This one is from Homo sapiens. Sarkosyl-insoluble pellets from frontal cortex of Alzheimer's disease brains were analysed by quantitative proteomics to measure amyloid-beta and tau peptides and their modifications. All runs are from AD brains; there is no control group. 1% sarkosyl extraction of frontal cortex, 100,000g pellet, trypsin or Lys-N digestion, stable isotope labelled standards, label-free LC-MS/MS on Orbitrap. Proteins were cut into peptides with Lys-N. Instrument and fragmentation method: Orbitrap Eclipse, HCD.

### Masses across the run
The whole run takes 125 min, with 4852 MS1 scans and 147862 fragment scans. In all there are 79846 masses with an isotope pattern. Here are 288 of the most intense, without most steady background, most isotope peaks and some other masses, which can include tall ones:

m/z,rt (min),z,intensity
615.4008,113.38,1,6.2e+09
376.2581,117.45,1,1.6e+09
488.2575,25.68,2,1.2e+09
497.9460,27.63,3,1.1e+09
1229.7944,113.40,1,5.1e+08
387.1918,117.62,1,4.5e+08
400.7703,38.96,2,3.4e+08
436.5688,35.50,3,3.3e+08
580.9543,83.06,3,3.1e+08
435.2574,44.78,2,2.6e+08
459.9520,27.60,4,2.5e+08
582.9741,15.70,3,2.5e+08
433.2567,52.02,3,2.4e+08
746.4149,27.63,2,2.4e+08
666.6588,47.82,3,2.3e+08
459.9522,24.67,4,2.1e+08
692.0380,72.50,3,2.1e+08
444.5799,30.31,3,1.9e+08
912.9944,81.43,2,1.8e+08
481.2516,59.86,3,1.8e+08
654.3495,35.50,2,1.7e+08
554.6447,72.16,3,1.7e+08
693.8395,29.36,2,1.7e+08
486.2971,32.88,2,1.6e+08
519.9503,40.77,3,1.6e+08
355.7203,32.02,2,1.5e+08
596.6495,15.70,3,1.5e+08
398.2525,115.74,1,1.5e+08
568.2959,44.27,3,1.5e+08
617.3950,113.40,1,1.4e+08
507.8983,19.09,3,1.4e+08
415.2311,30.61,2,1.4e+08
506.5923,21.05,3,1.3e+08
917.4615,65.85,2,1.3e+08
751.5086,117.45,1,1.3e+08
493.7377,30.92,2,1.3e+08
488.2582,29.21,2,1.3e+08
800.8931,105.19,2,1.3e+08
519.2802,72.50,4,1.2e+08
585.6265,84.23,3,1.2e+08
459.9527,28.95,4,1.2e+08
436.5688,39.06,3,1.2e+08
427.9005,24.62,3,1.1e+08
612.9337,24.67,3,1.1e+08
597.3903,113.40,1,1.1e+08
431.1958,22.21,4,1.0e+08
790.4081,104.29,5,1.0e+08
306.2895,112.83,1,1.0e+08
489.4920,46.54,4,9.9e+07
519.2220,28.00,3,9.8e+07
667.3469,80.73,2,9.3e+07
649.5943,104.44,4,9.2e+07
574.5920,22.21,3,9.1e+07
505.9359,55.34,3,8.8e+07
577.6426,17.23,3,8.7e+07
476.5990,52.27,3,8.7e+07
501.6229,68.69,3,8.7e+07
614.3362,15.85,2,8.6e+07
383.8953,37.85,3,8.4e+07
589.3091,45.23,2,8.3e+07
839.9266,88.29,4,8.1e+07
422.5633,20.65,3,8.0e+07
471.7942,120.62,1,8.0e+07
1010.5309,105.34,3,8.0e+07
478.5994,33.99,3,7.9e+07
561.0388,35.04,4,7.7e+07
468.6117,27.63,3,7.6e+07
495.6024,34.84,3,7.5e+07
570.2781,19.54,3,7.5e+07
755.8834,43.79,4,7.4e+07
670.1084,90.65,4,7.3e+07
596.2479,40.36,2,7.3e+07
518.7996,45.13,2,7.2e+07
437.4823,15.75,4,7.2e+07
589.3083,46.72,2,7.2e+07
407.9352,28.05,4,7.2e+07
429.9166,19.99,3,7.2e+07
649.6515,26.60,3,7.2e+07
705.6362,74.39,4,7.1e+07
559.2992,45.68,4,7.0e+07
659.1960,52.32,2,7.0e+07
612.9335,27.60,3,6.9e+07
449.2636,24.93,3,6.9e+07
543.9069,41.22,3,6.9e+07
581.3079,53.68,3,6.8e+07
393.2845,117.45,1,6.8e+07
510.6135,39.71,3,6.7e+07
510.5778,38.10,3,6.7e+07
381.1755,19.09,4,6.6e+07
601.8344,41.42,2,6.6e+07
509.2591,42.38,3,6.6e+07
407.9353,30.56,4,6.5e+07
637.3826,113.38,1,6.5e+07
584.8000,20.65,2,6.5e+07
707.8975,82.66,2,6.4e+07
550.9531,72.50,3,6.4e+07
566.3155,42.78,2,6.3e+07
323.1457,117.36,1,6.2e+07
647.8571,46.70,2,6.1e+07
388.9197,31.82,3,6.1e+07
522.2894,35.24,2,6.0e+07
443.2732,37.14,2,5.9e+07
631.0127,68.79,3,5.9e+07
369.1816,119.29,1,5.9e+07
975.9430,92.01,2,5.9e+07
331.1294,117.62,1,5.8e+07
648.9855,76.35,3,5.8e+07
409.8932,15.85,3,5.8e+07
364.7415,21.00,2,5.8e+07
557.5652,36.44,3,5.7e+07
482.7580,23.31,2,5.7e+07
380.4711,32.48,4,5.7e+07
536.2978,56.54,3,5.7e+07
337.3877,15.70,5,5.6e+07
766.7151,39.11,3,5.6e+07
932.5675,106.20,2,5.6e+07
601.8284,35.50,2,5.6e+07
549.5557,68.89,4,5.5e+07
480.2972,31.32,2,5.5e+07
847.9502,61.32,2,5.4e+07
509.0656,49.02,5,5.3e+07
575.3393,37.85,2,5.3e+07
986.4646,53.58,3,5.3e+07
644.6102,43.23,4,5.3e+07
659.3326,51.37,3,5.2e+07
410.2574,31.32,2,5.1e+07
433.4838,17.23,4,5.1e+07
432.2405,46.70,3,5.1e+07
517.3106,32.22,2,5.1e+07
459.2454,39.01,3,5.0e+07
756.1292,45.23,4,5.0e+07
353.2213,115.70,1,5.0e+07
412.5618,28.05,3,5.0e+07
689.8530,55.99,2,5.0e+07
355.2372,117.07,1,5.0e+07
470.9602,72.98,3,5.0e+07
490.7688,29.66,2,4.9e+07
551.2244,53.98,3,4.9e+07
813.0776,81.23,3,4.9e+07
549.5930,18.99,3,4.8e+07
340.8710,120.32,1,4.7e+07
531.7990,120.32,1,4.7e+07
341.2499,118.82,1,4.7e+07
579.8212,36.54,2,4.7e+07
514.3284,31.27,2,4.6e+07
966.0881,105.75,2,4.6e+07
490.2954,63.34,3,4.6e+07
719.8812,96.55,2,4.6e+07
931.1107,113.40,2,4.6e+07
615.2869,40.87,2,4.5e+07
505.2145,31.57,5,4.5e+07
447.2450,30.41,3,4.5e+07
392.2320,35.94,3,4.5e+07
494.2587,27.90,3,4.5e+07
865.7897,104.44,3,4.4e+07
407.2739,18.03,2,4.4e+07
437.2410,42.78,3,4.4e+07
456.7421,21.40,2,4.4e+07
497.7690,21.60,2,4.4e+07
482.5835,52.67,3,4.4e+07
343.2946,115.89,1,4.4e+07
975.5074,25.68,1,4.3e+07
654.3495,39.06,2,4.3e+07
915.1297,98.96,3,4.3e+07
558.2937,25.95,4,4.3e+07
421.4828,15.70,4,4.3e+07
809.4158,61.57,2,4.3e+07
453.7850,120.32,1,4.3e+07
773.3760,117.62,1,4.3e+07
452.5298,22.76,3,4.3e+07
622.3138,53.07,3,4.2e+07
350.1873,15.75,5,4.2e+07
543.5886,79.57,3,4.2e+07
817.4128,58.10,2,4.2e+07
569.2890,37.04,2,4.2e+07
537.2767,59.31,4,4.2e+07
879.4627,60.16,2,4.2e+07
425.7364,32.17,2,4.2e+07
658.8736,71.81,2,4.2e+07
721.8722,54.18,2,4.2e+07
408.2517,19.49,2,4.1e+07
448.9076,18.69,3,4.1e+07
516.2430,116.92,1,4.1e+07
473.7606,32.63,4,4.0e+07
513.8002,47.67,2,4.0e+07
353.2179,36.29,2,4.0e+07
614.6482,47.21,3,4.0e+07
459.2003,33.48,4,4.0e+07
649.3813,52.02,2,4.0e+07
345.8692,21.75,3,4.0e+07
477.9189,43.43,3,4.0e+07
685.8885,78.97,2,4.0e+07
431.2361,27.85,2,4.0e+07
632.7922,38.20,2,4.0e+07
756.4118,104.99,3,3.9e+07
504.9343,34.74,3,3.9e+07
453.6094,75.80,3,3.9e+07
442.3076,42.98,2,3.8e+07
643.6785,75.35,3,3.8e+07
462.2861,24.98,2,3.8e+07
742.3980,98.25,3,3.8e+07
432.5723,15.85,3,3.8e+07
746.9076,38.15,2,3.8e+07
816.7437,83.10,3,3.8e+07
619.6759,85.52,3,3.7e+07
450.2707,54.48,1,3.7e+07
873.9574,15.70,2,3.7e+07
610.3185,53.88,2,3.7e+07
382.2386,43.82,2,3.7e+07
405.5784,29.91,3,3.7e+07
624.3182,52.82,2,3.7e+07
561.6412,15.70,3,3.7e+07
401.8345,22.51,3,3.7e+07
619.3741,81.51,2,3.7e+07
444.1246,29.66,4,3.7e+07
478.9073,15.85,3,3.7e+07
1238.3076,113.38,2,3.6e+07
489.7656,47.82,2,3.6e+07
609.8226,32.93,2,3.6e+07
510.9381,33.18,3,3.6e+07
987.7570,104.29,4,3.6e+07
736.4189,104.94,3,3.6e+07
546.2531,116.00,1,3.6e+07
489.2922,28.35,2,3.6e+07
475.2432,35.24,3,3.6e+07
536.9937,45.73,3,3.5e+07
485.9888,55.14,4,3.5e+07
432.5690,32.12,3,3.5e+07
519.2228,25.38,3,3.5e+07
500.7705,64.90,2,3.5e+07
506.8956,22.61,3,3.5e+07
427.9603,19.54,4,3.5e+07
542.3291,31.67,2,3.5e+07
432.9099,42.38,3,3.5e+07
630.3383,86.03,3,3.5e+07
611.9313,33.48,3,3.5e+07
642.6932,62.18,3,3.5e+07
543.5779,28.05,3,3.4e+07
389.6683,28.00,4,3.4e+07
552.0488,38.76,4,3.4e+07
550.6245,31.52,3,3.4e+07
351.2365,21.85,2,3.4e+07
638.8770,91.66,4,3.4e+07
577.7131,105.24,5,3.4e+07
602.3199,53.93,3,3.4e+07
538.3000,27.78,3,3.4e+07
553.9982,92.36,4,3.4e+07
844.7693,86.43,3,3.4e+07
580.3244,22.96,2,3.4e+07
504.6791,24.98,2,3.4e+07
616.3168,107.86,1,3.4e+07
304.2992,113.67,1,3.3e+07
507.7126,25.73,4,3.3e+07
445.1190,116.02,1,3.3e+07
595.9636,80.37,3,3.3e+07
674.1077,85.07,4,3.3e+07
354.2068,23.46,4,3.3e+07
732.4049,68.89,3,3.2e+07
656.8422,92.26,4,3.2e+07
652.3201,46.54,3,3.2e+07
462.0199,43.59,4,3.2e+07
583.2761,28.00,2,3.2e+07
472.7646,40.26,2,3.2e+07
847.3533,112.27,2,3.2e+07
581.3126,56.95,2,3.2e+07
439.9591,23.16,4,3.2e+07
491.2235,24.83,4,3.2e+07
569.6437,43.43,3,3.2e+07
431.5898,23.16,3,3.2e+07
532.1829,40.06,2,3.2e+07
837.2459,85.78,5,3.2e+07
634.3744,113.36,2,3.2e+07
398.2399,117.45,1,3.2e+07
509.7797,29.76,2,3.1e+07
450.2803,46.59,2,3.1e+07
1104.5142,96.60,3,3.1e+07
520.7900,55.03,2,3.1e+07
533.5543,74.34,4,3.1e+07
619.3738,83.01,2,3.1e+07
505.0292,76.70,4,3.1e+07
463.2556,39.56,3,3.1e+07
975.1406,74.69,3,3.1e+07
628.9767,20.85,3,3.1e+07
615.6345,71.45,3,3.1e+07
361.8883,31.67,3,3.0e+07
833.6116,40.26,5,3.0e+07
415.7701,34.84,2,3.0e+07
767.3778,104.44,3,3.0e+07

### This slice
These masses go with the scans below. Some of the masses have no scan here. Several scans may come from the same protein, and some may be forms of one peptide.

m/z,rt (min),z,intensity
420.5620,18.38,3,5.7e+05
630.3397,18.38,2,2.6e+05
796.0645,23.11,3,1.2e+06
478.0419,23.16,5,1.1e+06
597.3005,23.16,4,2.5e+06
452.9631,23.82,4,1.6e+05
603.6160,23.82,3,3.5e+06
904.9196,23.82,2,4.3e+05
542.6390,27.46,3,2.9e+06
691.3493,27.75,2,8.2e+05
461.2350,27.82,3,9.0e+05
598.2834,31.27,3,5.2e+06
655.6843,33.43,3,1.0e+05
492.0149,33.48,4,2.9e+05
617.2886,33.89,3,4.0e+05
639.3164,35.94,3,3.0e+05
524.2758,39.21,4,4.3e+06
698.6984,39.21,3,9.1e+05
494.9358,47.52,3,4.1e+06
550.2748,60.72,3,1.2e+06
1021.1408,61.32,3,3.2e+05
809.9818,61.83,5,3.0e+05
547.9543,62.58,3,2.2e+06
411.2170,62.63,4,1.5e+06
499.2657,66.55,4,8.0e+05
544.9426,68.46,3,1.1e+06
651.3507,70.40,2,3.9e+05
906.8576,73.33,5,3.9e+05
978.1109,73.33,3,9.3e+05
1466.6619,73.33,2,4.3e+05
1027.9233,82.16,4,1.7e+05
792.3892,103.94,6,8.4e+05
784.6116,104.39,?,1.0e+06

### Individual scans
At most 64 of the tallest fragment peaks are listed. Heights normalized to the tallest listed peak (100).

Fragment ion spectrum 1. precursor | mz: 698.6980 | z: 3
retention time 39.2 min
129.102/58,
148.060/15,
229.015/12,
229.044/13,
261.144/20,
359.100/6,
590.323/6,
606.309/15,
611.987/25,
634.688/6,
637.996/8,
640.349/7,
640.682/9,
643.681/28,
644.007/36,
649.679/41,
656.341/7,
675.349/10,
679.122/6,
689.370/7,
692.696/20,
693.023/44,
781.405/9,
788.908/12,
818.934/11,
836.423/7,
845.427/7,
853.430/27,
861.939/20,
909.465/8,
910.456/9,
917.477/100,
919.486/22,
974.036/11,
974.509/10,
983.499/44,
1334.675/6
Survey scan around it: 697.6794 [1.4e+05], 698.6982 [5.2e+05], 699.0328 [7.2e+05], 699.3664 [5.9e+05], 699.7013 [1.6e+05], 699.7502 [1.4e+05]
Best match: KEAETRAEFAERSVTKLE (fairly confident)
Source protein: Tropomyosin alpha-1 chain (TPM1, P09493)
Fragment assignments: 148.060 [y1]; 261.144 [y2]; 590.323 [y10++]; 818.934 [y14++]; 983.499 [y17++]; 853.430 [b15++]; 917.477 [b16++]; 910.456 [y16-NH3++]; 692.696 [prec-H2O+++]; 693.023 [prec-NH3+++]

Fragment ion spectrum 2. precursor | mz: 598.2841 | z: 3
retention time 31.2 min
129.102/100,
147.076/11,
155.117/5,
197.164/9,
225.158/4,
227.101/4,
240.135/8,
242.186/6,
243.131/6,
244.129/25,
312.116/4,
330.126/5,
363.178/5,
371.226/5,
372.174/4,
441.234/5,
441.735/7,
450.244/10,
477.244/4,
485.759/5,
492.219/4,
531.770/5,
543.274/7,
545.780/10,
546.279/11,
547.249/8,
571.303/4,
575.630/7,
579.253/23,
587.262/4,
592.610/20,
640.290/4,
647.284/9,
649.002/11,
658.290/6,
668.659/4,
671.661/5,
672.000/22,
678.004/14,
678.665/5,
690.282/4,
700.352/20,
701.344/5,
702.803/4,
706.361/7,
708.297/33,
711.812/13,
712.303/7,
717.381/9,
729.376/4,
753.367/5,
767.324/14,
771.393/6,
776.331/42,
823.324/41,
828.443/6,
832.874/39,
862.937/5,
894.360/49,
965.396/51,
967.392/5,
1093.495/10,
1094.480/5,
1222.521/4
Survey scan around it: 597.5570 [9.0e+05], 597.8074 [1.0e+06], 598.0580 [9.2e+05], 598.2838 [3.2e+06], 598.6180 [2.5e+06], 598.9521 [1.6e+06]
Best match: KLEEAEKAADESERGM (confident)
Source protein: Tropomyosin alpha-1 chain (TPM1, P09493) (or a close relative)
Fragment assignments: 363.178 [y3]; 492.219 [y4]; 579.253 [y5]; 708.297 [y6]; 823.324 [y7]; 894.360 [y8]; 965.396 [y9]; 1093.495 [y10]; 547.249 [y10++]; 1222.521 [y11]; 647.284 [y12++]; 711.812 [y13++]; 776.331 [y14++]; 832.874 [y15++]; 242.186 [b2]; 371.226 [b3]; 571.303 [b5]; 700.352 [b6]; 828.443 [b7]; 450.244 [b8++]; 485.759 [b9++]; 543.274 [b10++]; 690.282 [y6-H2O]; 702.803 [y13-H2O++]; 767.324 [y14-H2O++]; 225.158 [b2-NH3]; 441.234 [b8-H2O++]; 441.735 [b8-NH3++]; 477.244 [b9-NH3++]; 592.610 [prec-NH3+++]; 243.131 [internal LE]; 312.116 [internal EEA-H2O]; 330.126 [internal EEA]; 372.174 [internal LEE]

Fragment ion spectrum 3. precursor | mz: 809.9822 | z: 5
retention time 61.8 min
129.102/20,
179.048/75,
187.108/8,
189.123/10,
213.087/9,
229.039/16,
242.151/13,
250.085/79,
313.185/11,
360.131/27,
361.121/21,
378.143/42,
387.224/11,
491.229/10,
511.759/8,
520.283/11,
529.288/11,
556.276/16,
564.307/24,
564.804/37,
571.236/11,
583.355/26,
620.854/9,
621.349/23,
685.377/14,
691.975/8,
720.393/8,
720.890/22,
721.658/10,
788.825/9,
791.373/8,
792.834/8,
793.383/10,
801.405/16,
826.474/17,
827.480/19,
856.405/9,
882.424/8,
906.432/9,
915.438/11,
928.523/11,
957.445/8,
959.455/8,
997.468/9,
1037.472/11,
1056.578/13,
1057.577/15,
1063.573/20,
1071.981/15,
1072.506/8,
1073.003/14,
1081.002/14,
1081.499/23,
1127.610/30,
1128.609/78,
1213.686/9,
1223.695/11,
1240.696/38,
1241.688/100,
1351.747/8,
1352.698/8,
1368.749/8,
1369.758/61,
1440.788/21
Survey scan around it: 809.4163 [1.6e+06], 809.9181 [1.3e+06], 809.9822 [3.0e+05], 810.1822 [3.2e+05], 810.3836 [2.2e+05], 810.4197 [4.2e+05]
Best match: KKHEEVSQFKEEGDASEDSPLSSASSQAVTPDEQPTLG with an M+1 precursor (tentative)
Source protein: Ermin (ERMN, Q8TAM6), if the peptide is right
Fragment assignments: 189.123 [y2]; 387.224 [y4]; 856.405 [y8]; 957.445 [y9]; 129.102 [b2++]; 915.438 [b16++]; 1037.472 [b18++]; 691.975 [b18+++]; 1081.002 [b19++]; 1352.698 [b11-H2O]; 906.432 [b16-H2O++]; 1071.981 [b19-H2O++]; 1081.499 [b19++ isotope]

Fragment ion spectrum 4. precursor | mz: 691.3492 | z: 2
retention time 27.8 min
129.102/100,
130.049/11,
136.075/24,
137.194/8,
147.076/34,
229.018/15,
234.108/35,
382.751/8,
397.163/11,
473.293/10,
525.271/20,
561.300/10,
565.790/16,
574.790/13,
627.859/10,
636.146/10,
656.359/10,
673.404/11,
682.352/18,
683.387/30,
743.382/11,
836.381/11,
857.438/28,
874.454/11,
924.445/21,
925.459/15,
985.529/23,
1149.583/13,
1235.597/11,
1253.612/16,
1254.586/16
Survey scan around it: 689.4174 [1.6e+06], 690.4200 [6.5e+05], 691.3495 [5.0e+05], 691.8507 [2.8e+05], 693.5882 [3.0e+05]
Best match: KSLEAQAEKYSQ (confident)
Source protein: Tropomyosin alpha-1 chain (TPM1, P09493) (or a close relative)
Fragment assignments: 147.076 [y1]; 234.108 [y2]; 525.271 [y4]; 924.445 [y8]; 1253.612 [y11]; 857.438 [b8]; 985.529 [b9]; 130.049 [y1-NH3]; 836.381 [y7-NH3]; 1235.597 [y11-H2O]; 565.790 [b10-H2O++]; 682.352 [prec-H2O++]; 136.075 [imm. Y]

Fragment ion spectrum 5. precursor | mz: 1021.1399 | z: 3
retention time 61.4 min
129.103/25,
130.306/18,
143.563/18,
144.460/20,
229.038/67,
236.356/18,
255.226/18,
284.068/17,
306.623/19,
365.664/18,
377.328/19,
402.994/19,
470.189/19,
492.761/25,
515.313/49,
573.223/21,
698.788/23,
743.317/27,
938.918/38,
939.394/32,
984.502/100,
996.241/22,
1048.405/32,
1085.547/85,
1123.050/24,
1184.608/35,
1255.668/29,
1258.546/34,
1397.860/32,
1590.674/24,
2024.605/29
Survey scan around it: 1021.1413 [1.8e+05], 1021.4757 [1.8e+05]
Best match: KEEGDASEDSPLSSASSQAVTPDEQPTLGK with an M+1 precursor (fairly confident)
Source protein: Ermin (ERMN, Q8TAM6)
Fragment assignments: 515.313 [y5]; 984.502 [y9]; 492.761 [y9++]; 1085.547 [y10]; 1184.608 [y11]; 1255.668 [y12]; 1048.405 [b10]; 573.223 [b11++]; 1258.546 [b12]; 1590.674 [b16]; 938.918 [b19++]; 129.103 [y1-H2O]; 743.317 [b15-H2O++]; 470.189 [internal PDEQ]

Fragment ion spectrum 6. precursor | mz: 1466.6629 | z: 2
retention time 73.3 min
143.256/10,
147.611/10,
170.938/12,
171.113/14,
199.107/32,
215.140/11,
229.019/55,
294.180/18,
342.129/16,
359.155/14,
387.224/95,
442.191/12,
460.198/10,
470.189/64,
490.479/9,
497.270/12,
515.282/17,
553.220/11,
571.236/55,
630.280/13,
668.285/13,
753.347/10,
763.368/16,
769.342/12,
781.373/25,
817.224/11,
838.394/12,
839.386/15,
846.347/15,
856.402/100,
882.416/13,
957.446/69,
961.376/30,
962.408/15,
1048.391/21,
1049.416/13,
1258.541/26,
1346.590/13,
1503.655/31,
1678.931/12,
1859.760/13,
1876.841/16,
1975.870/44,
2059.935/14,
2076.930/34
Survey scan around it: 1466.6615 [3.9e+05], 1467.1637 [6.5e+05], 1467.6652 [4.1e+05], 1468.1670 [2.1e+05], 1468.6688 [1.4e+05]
Best match: KEEGDASEDSPLSSASSQAVTPDEQPTLG (fairly confident)
Source protein: Ermin (ERMN, Q8TAM6)
Fragment assignments: 387.224 [y4]; 515.282 [y5]; 856.402 [y8]; 957.446 [y9]; 630.280 [b6]; 846.347 [b8]; 961.376 [b9]; 1048.391 [b10]; 1258.541 [b12]; 1503.655 [b15]; 1975.870 [b20]; 2076.930 [b21]; 171.113 [y2-H2O]; 497.270 [y5-H2O]; 838.394 [y8-H2O]; 839.386 [y8-NH3]; 1859.760 [b19-NH3]; 199.107 [internal TP]; 215.140 [internal TL]; 342.129 [internal PDE]; 470.189 [internal PDEQ]; 668.285 [internal PDEQPT]

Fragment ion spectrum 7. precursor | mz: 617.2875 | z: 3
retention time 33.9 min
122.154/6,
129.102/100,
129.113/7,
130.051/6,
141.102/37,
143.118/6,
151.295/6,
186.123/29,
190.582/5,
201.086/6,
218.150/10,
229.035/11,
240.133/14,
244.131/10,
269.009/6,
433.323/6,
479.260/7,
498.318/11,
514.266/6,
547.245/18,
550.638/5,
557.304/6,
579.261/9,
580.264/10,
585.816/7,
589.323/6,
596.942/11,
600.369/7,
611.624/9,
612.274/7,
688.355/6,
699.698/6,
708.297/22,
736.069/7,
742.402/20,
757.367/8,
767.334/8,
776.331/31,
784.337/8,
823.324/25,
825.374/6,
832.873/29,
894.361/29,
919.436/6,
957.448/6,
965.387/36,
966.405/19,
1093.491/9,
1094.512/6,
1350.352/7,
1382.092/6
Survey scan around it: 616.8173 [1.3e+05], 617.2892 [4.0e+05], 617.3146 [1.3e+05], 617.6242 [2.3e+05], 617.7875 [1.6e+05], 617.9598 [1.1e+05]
Against scan 2, this peptide measures about 57.01 Da heavier. Shared peaks include that scan's y6, y7, y8, y9, y10, y10++, y14++ and y15++. Shifted by that mass, divided by the ion's charge: that scan's b6 to 757.367, b9++ to 514.266.
Best match: (+57.02)-KLEEAEKAADESERGM (tentative); K(+57.02)LEEAEKAADESERGM (doubtful)
Source protein: Tropomyosin alpha-1 chain (TPM1, P09493) (or a close relative)
Fragment assignments, assuming the first: 579.261 [y5]; 708.297 [y6]; 823.324 [y7]; 894.361 [y8]; 965.387 [y9]; 1093.491 [y10]; 547.245 [y10++]; 776.331 [y14++]; 832.873 [y15++]; 186.123 [b1]; 757.367 [b6]; 514.266 [b9++]; 767.334 [y14-H2O++]; 141.102 [b2-H2O++]; 201.086 [internal EA]; 129.113 [imm. R]

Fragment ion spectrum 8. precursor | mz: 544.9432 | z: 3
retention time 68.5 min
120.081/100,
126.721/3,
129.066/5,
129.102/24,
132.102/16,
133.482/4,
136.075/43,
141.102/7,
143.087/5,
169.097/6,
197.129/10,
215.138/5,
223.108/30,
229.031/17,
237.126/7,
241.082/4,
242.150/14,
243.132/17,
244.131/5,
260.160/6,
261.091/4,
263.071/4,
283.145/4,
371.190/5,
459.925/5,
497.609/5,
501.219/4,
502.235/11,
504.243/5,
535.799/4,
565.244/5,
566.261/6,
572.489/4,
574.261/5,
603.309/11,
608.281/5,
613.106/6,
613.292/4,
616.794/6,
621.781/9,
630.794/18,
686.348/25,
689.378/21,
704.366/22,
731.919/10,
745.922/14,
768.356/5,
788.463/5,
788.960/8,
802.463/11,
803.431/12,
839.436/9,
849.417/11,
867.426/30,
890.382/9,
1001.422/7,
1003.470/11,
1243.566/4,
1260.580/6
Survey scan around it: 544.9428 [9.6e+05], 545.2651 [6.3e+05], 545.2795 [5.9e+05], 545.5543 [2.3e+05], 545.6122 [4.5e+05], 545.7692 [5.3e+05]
Best match: KDEEKMELQEIQL (tentative); KDEEKMEIQEIQL (tentative)
Source protein: Tropomyosin alpha-1 chain (TPM1, P09493) (or a close relative)
Fragment assignments, assuming the first: 132.102 [y1]; 260.160 [y2]; 244.131 [b2]; 890.382 [b7]; 1003.470 [b8]; 502.235 [b8++]; 566.261 [b9++]; 1260.580 [b10]; 630.794 [b10++]; 242.150 [y2-H2O]; 243.132 [y2-NH3]; 686.348 [y11-H2O++]; 613.292 [b5-NH3]; 1243.566 [b10-NH3]; 621.781 [b10-H2O++]; 371.190 [internal ELQ]

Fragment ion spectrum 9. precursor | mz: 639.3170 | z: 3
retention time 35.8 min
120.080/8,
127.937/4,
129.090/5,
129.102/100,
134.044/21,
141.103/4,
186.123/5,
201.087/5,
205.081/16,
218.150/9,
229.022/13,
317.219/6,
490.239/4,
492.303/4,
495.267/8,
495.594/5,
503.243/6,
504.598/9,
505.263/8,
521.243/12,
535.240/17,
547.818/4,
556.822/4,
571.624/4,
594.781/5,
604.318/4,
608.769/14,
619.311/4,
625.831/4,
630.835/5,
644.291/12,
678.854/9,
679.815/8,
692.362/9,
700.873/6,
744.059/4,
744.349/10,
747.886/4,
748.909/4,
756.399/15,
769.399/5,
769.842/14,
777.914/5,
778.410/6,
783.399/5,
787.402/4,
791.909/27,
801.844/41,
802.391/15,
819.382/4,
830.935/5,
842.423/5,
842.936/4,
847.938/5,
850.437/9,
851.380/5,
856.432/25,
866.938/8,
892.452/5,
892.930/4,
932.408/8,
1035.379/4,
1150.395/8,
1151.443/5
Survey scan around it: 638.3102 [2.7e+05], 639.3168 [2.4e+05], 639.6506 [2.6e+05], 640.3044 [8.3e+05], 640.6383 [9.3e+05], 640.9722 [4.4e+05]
Best match: KLDKENAIDRAEQAEAD (tentative); KLDKENALDRAEQAEAD (tentative)
Source protein: Tropomyosin alpha-1 chain (TPM1, P09493) (or a close relative)
Fragment assignments, assuming the first: 134.044 [y1]; 205.081 [y2]; 594.781 [y11++]; 692.362 [b12++]; 756.399 [b13++]; 791.909 [b14++]; 856.432 [b15++]; 505.263 [b9-H2O++]; 747.886 [b13-NH3++]; 783.399 [b14-NH3++]

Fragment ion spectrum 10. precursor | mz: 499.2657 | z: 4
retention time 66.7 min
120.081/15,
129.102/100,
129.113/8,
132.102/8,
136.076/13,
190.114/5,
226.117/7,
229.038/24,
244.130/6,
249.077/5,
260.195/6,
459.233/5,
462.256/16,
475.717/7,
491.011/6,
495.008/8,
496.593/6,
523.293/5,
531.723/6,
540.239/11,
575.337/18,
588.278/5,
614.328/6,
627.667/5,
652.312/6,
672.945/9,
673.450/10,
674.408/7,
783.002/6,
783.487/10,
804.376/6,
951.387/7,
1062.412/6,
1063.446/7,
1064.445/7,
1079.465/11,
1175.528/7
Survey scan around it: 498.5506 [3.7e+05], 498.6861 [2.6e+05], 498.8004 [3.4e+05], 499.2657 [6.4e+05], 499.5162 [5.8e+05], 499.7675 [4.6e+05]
Best match: KEDRYEEEIKVLSDKL (fairly confident)
Source protein: Tropomyosin alpha-1 chain (TPM1, P09493)
Fragment assignments: 132.102 [y1]; 260.195 [y2]; 462.256 [y4]; 575.337 [y5]; 674.408 [y6]; 475.717 [b7++]; 1079.465 [b8]; 540.239 [b8++]; 531.723 [b8-NH3++]; 1175.528 [b9-NH3]; 652.312 [b10-NH3++]; 495.008 [prec-NH3++++]; 129.113 [imm. R]; 136.076 [imm. Y]

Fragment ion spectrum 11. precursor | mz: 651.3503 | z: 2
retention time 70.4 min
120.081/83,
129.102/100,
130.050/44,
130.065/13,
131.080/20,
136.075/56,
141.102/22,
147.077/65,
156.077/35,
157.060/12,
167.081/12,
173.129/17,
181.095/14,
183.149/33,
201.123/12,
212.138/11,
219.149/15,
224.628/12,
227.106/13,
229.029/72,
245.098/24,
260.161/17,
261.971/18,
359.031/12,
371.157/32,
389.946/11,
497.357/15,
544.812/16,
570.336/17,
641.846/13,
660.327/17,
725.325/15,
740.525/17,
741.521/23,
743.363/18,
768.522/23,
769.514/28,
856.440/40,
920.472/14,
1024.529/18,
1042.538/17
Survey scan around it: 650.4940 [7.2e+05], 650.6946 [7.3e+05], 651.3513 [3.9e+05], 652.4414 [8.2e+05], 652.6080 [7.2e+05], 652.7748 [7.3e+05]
Best match: KQLEDELVSLQ (fairly confident)
Source protein: Tropomyosin alpha-1 chain (TPM1, P09493)
Fragment assignments: 147.077 [y1]; 260.161 [y2]; 743.363 [b6]; 856.440 [b7]; 1042.538 [b9]; 130.050 [y1-NH3]; 1024.529 [b9-H2O]

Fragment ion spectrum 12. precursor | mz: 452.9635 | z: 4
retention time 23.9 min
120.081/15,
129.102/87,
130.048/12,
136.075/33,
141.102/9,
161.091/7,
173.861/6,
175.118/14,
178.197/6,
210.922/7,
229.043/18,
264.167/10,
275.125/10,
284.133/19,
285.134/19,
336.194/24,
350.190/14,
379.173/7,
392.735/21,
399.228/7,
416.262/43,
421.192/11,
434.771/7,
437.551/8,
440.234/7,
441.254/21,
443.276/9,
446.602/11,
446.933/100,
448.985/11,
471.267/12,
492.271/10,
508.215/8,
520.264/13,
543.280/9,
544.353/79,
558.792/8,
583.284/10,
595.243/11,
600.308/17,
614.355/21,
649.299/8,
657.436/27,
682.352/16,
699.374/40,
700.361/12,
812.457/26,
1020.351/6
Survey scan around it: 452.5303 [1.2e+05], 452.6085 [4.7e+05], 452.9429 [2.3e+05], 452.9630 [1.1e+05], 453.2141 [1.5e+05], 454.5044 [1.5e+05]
Compared with scan 2, the neutral mass is about 15.99 Da heavier. Shared peaks include that scan's b6 and b10++. Moved by the same mass: that scan's y3 to 379.173, y4 to 508.215, y5 to 595.243.
Best match: KLEEAEKAADESERGM(+15.99) (fairly confident)
Source protein: Tropomyosin alpha-1 chain (TPM1, P09493) (or a close relative)
Fragment assignments: 379.173 [y3]; 508.215 [y4]; 595.243 [y5]; 700.361 [b6]; 543.280 [b10++]; 682.352 [b6-H2O]
Probably co-isolated: KARDEVIKQLR (3+), giving 175.118 [y1]; 416.262 [y3]; 471.267 [b4]; 544.353 [y4]; 600.308 [b5]; 657.436 [y5]; 699.374 [b6]; 812.457 [b7]

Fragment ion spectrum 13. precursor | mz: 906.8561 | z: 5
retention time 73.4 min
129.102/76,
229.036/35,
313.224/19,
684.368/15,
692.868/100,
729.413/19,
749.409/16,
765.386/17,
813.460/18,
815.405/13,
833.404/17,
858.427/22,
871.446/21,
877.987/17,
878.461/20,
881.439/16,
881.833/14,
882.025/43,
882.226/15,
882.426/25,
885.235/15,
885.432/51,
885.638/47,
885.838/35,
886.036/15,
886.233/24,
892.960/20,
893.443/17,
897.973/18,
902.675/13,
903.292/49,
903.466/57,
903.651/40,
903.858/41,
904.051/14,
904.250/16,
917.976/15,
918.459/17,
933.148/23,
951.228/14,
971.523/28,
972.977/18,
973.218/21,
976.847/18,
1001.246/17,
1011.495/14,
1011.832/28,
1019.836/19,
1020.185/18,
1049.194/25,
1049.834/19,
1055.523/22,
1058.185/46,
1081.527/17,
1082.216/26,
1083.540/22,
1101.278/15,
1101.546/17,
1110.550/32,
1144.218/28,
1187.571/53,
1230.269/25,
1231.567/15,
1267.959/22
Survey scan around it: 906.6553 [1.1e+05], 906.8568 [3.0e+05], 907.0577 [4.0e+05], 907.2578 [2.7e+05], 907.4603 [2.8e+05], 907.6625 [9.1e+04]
Best match: KAITDLSLQETSADEMTFREGHQWEKIPLSGSNQEIRRQ with an M+1 precursor (tentative)
Source protein: Ermin (ERMN, Q8TAM6), if the peptide is right
Fragment assignments: 692.868 [y12++]; 749.409 [y13++]; 813.460 [y14++]; 877.987 [y15++]; 1110.550 [y28+++]; 1144.218 [y29+++]; 313.224 [b3]; 729.413 [b7]; 1011.495 [b26+++]; 1049.194 [b27+++]; 1081.527 [b28+++]; 684.368 [y5-NH3]; 858.427 [b16-H2O++]; 1011.832 [b26+++ isotope]

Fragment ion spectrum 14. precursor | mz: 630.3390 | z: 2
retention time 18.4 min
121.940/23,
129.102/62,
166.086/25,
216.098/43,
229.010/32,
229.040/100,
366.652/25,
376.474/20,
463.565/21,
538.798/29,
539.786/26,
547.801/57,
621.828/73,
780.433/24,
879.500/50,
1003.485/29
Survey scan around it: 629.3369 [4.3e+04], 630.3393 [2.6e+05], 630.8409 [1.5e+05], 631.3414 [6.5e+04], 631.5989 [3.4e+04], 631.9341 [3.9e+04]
Best match: KKKHEEVSQF (fairly confident)
Source protein: Ermin (ERMN, Q8TAM6)
Fragment assignments: 166.086 [y1]; 1003.485 [y8]; 780.433 [b6]; 879.500 [b7]; 547.801 [b9++]; 538.798 [b9-H2O++]; 621.828 [prec-NH3++]; 216.098 [internal SQ]

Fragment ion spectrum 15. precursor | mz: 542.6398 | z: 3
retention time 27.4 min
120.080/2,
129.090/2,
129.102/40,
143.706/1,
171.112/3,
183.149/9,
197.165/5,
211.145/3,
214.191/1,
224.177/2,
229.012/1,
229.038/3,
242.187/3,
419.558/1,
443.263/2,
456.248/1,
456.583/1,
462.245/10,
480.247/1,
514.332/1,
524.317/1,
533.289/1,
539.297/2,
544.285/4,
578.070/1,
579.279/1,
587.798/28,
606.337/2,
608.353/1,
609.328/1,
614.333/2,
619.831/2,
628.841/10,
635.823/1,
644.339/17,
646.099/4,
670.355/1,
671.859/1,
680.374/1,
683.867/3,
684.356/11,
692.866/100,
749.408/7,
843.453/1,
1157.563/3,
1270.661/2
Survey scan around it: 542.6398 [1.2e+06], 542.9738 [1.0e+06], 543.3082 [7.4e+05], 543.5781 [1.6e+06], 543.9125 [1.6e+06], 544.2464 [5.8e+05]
Best match: KIPLSGSNQEIRRQ (fairly confident)
Source protein: Ermin (ERMN, Q8TAM6)
Fragment assignments: 544.285 [y9++]; 587.798 [y10++]; 644.339 [y11++]; 692.866 [y12++]; 462.245 [y12+++]; 749.408 [y13++]; 242.187 [b2]; 1157.563 [y10-NH3]; 635.823 [y11-NH3++]; 683.867 [y12-H2O++]; 684.356 [y12-NH3++]; 224.177 [b2-H2O]; 214.191 [a2]; 183.149 [internal IP-CO]; 211.145 [internal IP]

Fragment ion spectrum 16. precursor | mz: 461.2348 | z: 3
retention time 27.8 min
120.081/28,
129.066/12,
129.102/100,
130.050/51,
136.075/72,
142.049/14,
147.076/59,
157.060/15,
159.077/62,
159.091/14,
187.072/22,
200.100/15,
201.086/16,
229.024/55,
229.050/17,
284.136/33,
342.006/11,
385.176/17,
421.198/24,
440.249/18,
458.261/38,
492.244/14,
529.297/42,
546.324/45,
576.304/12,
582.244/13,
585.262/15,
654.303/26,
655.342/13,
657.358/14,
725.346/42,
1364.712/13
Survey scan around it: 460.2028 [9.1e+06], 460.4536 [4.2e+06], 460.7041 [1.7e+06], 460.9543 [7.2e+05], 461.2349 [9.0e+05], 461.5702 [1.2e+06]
Best match: KSLEAQAEKYSQ (fairly confident)
Source protein: Tropomyosin alpha-1 chain (TPM1, P09493) (or a close relative)
Fragment assignments: 147.076 [y1]; 654.303 [y5]; 725.346 [y6]; 458.261 [b4]; 529.297 [b5]; 657.358 [b6]; 129.066 [y1-H2O]; 130.050 [y1-NH3]; 440.249 [b4-H2O]; 492.244 [internal AEKY]; 136.075 [imm. Y]

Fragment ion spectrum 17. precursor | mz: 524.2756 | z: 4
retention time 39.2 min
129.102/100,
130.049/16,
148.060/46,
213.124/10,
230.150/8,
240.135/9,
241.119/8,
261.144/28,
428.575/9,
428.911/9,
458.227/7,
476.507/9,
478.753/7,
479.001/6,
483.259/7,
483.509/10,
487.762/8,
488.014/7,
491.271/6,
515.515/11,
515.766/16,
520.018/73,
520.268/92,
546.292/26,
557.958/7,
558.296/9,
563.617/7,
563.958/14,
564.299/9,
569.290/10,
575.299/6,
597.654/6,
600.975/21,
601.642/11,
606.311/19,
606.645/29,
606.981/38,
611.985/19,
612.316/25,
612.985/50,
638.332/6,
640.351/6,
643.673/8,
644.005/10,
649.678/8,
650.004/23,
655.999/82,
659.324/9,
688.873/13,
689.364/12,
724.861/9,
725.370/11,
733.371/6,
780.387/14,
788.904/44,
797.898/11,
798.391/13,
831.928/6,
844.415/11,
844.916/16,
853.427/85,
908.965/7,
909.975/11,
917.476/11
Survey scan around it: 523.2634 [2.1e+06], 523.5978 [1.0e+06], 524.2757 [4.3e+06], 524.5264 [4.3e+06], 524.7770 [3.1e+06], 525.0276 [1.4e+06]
Same neutral mass as scan 1, in a different charge state and at about the same time. The peaks in common include that scan's b15++, b16++, y1 and y2.
Best match: KEAETRAEFAERSVTKLE (fairly confident)
Source protein: Tropomyosin alpha-1 chain (TPM1, P09493)
Fragment assignments: 148.060 [y1]; 261.144 [y2]; 546.292 [y14+++]; 612.985 [y16+++]; 655.999 [y17+++]; 458.227 [b4]; 853.427 [b15++]; 569.290 [b15+++]; 917.476 [b16++]; 611.985 [b16+++]; 649.678 [b17+++]; 130.049 [y1-H2O]; 909.975 [y16-H2O++]; 240.135 [b2-H2O]; 241.119 [b2-NH3]; 844.415 [b15-H2O++]; 844.916 [b15-NH3++]; 908.965 [b16-NH3++]; 230.150 [a2]; 520.018 [prec-NH3++++]; 520.268 [prec-NH3++++ isotope]; 612.316 [b16+++ isotope]

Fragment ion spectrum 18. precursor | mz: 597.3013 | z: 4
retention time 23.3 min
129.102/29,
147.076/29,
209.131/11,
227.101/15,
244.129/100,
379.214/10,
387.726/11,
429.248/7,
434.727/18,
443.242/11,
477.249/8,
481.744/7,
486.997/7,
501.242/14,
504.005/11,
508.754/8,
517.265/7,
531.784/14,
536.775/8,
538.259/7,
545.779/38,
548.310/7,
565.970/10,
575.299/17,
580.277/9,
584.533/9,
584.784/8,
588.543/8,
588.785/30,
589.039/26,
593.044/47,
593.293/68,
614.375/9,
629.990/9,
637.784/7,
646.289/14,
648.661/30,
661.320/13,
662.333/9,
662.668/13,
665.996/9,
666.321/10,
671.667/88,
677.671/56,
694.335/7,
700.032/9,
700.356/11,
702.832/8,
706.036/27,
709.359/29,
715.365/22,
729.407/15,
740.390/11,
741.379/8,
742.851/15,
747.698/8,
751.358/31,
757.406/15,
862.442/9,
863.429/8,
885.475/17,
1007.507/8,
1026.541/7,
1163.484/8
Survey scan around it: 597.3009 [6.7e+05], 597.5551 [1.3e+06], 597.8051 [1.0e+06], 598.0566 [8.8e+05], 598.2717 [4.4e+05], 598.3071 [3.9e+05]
Best match: KERITEQPLKEEEDEDRKN (fairly confident)
Source protein: Ermin (ERMN, Q8TAM6)
Fragment assignments: 209.131 [y3++]; 661.320 [y5]; 1163.484 [y9]; 646.289 [y10++]; 702.832 [y11++]; 751.358 [y12++]; 501.242 [y12+++]; 379.214 [b6++]; 885.475 [b7]; 443.242 [b7++]; 548.310 [b9++]; 863.429 [b14++]; 244.129 [y2-NH3]; 637.784 [y10-NH3++]; 742.851 [y12-NH3++]; 740.390 [b6-NH3]; 434.727 [b7-NH3++]; 593.044 [prec-NH3++++]; 593.293 [prec-NH3++++ isotope]

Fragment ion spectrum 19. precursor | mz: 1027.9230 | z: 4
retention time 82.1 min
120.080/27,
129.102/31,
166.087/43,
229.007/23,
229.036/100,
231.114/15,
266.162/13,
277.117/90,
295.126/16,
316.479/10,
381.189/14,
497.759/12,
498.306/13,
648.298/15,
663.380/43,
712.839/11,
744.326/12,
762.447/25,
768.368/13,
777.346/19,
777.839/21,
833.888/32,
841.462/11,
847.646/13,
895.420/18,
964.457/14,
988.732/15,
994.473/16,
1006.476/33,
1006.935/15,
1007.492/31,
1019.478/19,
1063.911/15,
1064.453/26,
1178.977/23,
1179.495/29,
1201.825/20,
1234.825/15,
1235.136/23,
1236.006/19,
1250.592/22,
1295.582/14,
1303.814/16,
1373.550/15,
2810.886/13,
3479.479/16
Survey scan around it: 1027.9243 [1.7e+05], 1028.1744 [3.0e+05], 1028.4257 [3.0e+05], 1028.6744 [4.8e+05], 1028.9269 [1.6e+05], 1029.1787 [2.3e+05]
Best match: KHDEEQKVWDEEIDDDDDDNC(+57.02)NNDEDEVRVIEF (fairly confident)
Source protein: Ermin (ERMN, Q8TAM6)
Fragment assignments: 166.087 [y1]; 295.126 [y2]; 663.380 [y5]; 762.447 [y6]; 1250.592 [y10]; 266.162 [b2]; 381.189 [b3]; 895.420 [b7]; 497.759 [b8++]; 1295.582 [b10]; 648.298 [b10++]; 712.839 [b11++]; 777.346 [b12++]; 833.888 [b13++]; 1178.977 [b19++]; 1236.006 [b20++]; 277.117 [y2-H2O]; 498.306 [internal RVIE]; 120.080 [imm. F]

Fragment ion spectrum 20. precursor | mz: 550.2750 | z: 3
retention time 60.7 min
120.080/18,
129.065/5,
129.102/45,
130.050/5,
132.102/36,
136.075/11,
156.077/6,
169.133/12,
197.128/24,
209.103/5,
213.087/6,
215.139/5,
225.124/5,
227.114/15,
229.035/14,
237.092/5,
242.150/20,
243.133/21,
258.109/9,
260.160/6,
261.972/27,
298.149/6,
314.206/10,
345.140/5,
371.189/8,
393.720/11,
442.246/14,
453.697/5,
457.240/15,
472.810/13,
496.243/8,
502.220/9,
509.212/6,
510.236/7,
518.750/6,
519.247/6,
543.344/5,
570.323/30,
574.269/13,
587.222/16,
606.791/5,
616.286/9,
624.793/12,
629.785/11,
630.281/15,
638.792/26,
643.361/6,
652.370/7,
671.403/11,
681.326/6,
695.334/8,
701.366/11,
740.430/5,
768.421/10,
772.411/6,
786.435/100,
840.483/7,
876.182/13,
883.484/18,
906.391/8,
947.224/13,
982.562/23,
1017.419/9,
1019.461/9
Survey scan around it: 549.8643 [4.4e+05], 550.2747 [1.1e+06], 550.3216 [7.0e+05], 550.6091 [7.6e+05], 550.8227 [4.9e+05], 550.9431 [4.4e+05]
Best match: KDEEKM(+15.99)ELQEIQL (tentative); KDEEKM(+15.99)EIQEIQL (tentative)
Source protein: Tropomyosin alpha-1 chain (TPM1, P09493) (or a close relative)
Fragment assignments, assuming the first: 132.102 [y1]; 260.160 [y2]; 502.220 [b4]; 906.391 [b7]; 453.697 [b7++]; 1019.461 [b8]; 510.236 [b8++]; 574.269 [b9++]; 638.792 [b10++]; 695.334 [b11++]; 242.150 [y2-H2O]; 243.133 [y2-NH3]; 629.785 [b10-H2O++]; 630.281 [b10-NH3++]; 371.189 [internal ELQ]

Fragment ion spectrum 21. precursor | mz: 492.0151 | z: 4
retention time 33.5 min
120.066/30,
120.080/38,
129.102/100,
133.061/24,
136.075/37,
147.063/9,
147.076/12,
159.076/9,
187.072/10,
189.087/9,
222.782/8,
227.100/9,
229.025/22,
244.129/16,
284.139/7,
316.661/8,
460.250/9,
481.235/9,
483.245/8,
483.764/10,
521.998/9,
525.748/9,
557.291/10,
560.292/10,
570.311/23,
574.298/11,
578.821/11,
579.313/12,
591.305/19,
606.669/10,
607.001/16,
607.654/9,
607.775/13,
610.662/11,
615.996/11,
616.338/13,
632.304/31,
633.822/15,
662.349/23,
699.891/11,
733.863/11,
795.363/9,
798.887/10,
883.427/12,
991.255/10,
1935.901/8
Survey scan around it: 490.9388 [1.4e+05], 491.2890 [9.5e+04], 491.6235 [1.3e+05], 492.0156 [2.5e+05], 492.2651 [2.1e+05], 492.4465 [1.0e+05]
Best match: KLKEAETRAEFAERSVT (fairly confident)
Source protein: Tropomyosin alpha-1 chain (TPM1, P09493)
Fragment assignments: 120.066 [y1]; 591.305 [y5]; 662.349 [y6]; 633.822 [y11++]; 733.863 [y13++]; 578.821 [b10++]; 615.996 [b16+++]; 574.298 [y10-H2O++]; 570.311 [b10-NH3++]; 120.080 [imm. F]

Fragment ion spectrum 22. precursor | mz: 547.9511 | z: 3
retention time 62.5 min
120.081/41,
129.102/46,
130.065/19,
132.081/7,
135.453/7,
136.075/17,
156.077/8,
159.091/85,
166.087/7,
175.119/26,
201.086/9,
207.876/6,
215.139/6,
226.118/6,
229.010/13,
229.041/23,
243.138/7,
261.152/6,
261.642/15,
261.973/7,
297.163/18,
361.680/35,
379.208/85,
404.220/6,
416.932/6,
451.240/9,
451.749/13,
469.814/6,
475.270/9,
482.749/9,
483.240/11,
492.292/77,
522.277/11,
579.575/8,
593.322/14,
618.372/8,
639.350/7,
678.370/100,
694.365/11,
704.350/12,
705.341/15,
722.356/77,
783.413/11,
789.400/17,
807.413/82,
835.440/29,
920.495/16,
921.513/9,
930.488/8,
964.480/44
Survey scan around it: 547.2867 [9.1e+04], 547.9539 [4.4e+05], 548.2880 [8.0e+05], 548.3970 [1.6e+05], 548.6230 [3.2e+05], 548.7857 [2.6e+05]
Best match: KGHQAAEIEWLGFR (fairly confident)
Source protein: Ermin (ERMN, Q8TAM6)
Fragment assignments: 175.119 [y1]; 379.208 [y3]; 492.292 [y4]; 678.370 [y5]; 807.413 [y6]; 920.495 [y7]; 451.240 [b4]; 522.277 [b5]; 261.642 [b5++]; 297.163 [b6++]; 722.356 [b7]; 361.680 [b7++]; 835.440 [b8]; 964.480 [b9]; 482.749 [b9++]; 475.270 [y4-NH3]; 789.400 [y6-H2O]; 451.749 [y7-H2O++]; 704.350 [b7-H2O]; 694.365 [a7]; 201.086 [internal AE]; 120.081 [imm. F]; 159.091 [imm. W]

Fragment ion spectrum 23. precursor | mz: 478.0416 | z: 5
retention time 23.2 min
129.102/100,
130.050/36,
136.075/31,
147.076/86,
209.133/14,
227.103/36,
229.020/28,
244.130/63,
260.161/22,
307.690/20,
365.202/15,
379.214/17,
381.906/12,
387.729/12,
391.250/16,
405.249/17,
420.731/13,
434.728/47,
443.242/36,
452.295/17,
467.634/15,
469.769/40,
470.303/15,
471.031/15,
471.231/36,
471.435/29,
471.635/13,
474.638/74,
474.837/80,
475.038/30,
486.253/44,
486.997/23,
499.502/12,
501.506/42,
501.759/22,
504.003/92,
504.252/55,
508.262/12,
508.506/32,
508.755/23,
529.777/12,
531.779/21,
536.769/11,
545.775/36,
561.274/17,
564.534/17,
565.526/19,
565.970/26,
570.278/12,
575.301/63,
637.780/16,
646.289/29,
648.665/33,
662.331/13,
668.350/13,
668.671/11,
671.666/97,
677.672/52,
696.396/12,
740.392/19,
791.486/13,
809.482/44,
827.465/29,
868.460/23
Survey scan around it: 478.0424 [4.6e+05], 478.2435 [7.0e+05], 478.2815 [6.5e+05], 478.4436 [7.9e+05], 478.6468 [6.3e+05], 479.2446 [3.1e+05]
The same neutral mass as scan 18, at another charge and at about the same time. The peaks in common include that scan's b6++, b7++, y3++ and y10++.
Best match: KERITEQPLKEEEDEDRKN (tentative)
Source protein: Ermin (ERMN, Q8TAM6), if the peptide is right
Fragment assignments: 209.133 [y3++]; 646.289 [y10++]; 379.214 [b6++]; 443.242 [b7++]; 244.130 [y2-NH3]; 637.780 [y10-NH3++]; 740.392 [b6-NH3]; 868.460 [b7-NH3]; 434.728 [b7-NH3++]; 474.638 [prec-NH3^5]; 474.837 [prec-NH3^5 isotope]; 475.038 [prec-NH3^5 2nd isotope]

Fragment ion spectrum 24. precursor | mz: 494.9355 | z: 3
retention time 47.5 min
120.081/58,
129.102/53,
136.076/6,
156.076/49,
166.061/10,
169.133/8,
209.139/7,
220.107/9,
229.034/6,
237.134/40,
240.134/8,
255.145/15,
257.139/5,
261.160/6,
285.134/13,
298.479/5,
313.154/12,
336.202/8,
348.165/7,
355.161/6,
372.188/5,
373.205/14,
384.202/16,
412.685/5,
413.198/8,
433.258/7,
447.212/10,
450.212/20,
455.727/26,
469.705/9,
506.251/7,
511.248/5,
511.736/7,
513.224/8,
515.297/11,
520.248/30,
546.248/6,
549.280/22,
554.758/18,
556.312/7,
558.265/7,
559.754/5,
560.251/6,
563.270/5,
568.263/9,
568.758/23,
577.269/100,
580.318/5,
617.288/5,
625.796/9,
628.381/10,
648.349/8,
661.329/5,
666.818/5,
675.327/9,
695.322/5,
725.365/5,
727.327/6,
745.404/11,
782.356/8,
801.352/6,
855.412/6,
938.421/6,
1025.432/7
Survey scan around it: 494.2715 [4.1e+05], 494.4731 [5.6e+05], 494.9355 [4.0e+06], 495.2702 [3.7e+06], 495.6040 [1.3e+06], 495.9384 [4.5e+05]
Best match: KENPEEKLFIVH (confident)
Source protein: Ermin (ERMN, Q8TAM6)
Fragment assignments: 156.076 [y1]; 255.145 [y2]; 515.297 [y4]; 628.381 [y5]; 556.312 [y9++]; 372.188 [b3]; 727.327 [b6]; 855.412 [b7]; 237.134 [y2-H2O]; 240.134 [b2-H2O]; 355.161 [b3-NH3]; 549.280 [b9-H2O++]; 120.081 [imm. F]

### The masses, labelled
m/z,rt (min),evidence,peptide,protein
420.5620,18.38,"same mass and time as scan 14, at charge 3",KKKHEEVSQF,ERMN
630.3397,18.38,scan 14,KKKHEEVSQF,ERMN
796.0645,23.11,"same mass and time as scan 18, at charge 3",KERITEQPLKEEEDEDRKN,ERMN
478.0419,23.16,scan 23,KERITEQPLKEEEDEDRKN (uncertain),"ERMN, if the peptide is right"
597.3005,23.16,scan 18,KERITEQPLKEEEDEDRKN,ERMN
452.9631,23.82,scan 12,KLEEAEKAADESERGM(+15.99),TPM1 (or a close relative)
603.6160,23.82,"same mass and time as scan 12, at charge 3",KLEEAEKAADESERGM(+15.99),TPM1 (or a close relative)
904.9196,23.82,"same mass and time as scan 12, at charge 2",KLEEAEKAADESERGM(+15.99),TPM1 (or a close relative)
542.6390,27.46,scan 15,KIPLSGSNQEIRRQ,ERMN
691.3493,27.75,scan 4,KSLEAQAEKYSQ,TPM1 (or a close relative)
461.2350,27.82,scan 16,KSLEAQAEKYSQ,TPM1 (or a close relative)
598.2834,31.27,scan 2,KLEEAEKAADESERGM,TPM1 (or a close relative)
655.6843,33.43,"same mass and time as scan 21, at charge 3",KLKEAETRAEFAERSVT,TPM1
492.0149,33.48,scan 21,KLKEAETRAEFAERSVT,TPM1
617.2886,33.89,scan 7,(+57.02)-KLEEAEKAADESERGM (site uncertain),TPM1 (or a close relative)
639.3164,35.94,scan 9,KLDKENAIDRAEQAEAD (I or L uncertain),TPM1 (or a close relative)
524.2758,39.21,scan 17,KEAETRAEFAERSVTKLE,TPM1
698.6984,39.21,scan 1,KEAETRAEFAERSVTKLE,TPM1
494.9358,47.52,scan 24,KENPEEKLFIVH,ERMN
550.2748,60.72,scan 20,KDEEKM(+15.99)ELQEIQL (I or L uncertain),TPM1 (or a close relative)
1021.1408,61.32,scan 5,KEEGDASEDSPLSSASSQAVTPDEQPTLGK with an M+1 precursor,ERMN
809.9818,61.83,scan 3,KKHEEVSQFKEEGDASEDSPLSSASSQAVTPDEQPTLG with an M+1 precursor (uncertain),"ERMN, if the peptide is right"
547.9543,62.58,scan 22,KGHQAAEIEWLGFR,ERMN
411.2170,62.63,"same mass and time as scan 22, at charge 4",KGHQAAEIEWLGFR,ERMN
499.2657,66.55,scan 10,KEDRYEEEIKVLSDKL,TPM1
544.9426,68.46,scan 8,KDEEKMELQEIQL (I or L uncertain),TPM1 (or a close relative)
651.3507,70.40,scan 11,KQLEDELVSLQ,TPM1
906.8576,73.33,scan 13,KAITDLSLQETSADEMTFREGHQWEKIPLSGSNQEIRRQ with an M+1 precursor (uncertain),"ERMN, if the peptide is right"
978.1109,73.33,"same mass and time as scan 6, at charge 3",KEEGDASEDSPLSSASSQAVTPDEQPTLG,ERMN
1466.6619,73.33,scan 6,KEEGDASEDSPLSSASSQAVTPDEQPTLG,ERMN
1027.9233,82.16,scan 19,KHDEEQKVWDEEIDDDDDDNC(+57.02)NNDEDEVRVIEF,ERMN
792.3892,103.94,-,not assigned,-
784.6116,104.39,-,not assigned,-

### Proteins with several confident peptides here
- Scans 1, 2, 4, 7, 8, 9, 10, 11, 12, 16, 17, 20 and 21: 8 peptides of Tropomyosin alpha-1 chain (TPM1, P09493). These scans cover residues 12-28, 37-47, 112-127, 136-148 and 205-250 of its 284 residues. 4 of the peptides could also come from a close relative.
- Scans 5, 6, 14, 15, 18, 19, 22 and 24: 8 peptides of Ermin (ERMN, Q8TAM6). These scans cover residues 80-91, 117-163 and 174-246 of its 284 residues. Scans 3, 13 and 23 may belong here too.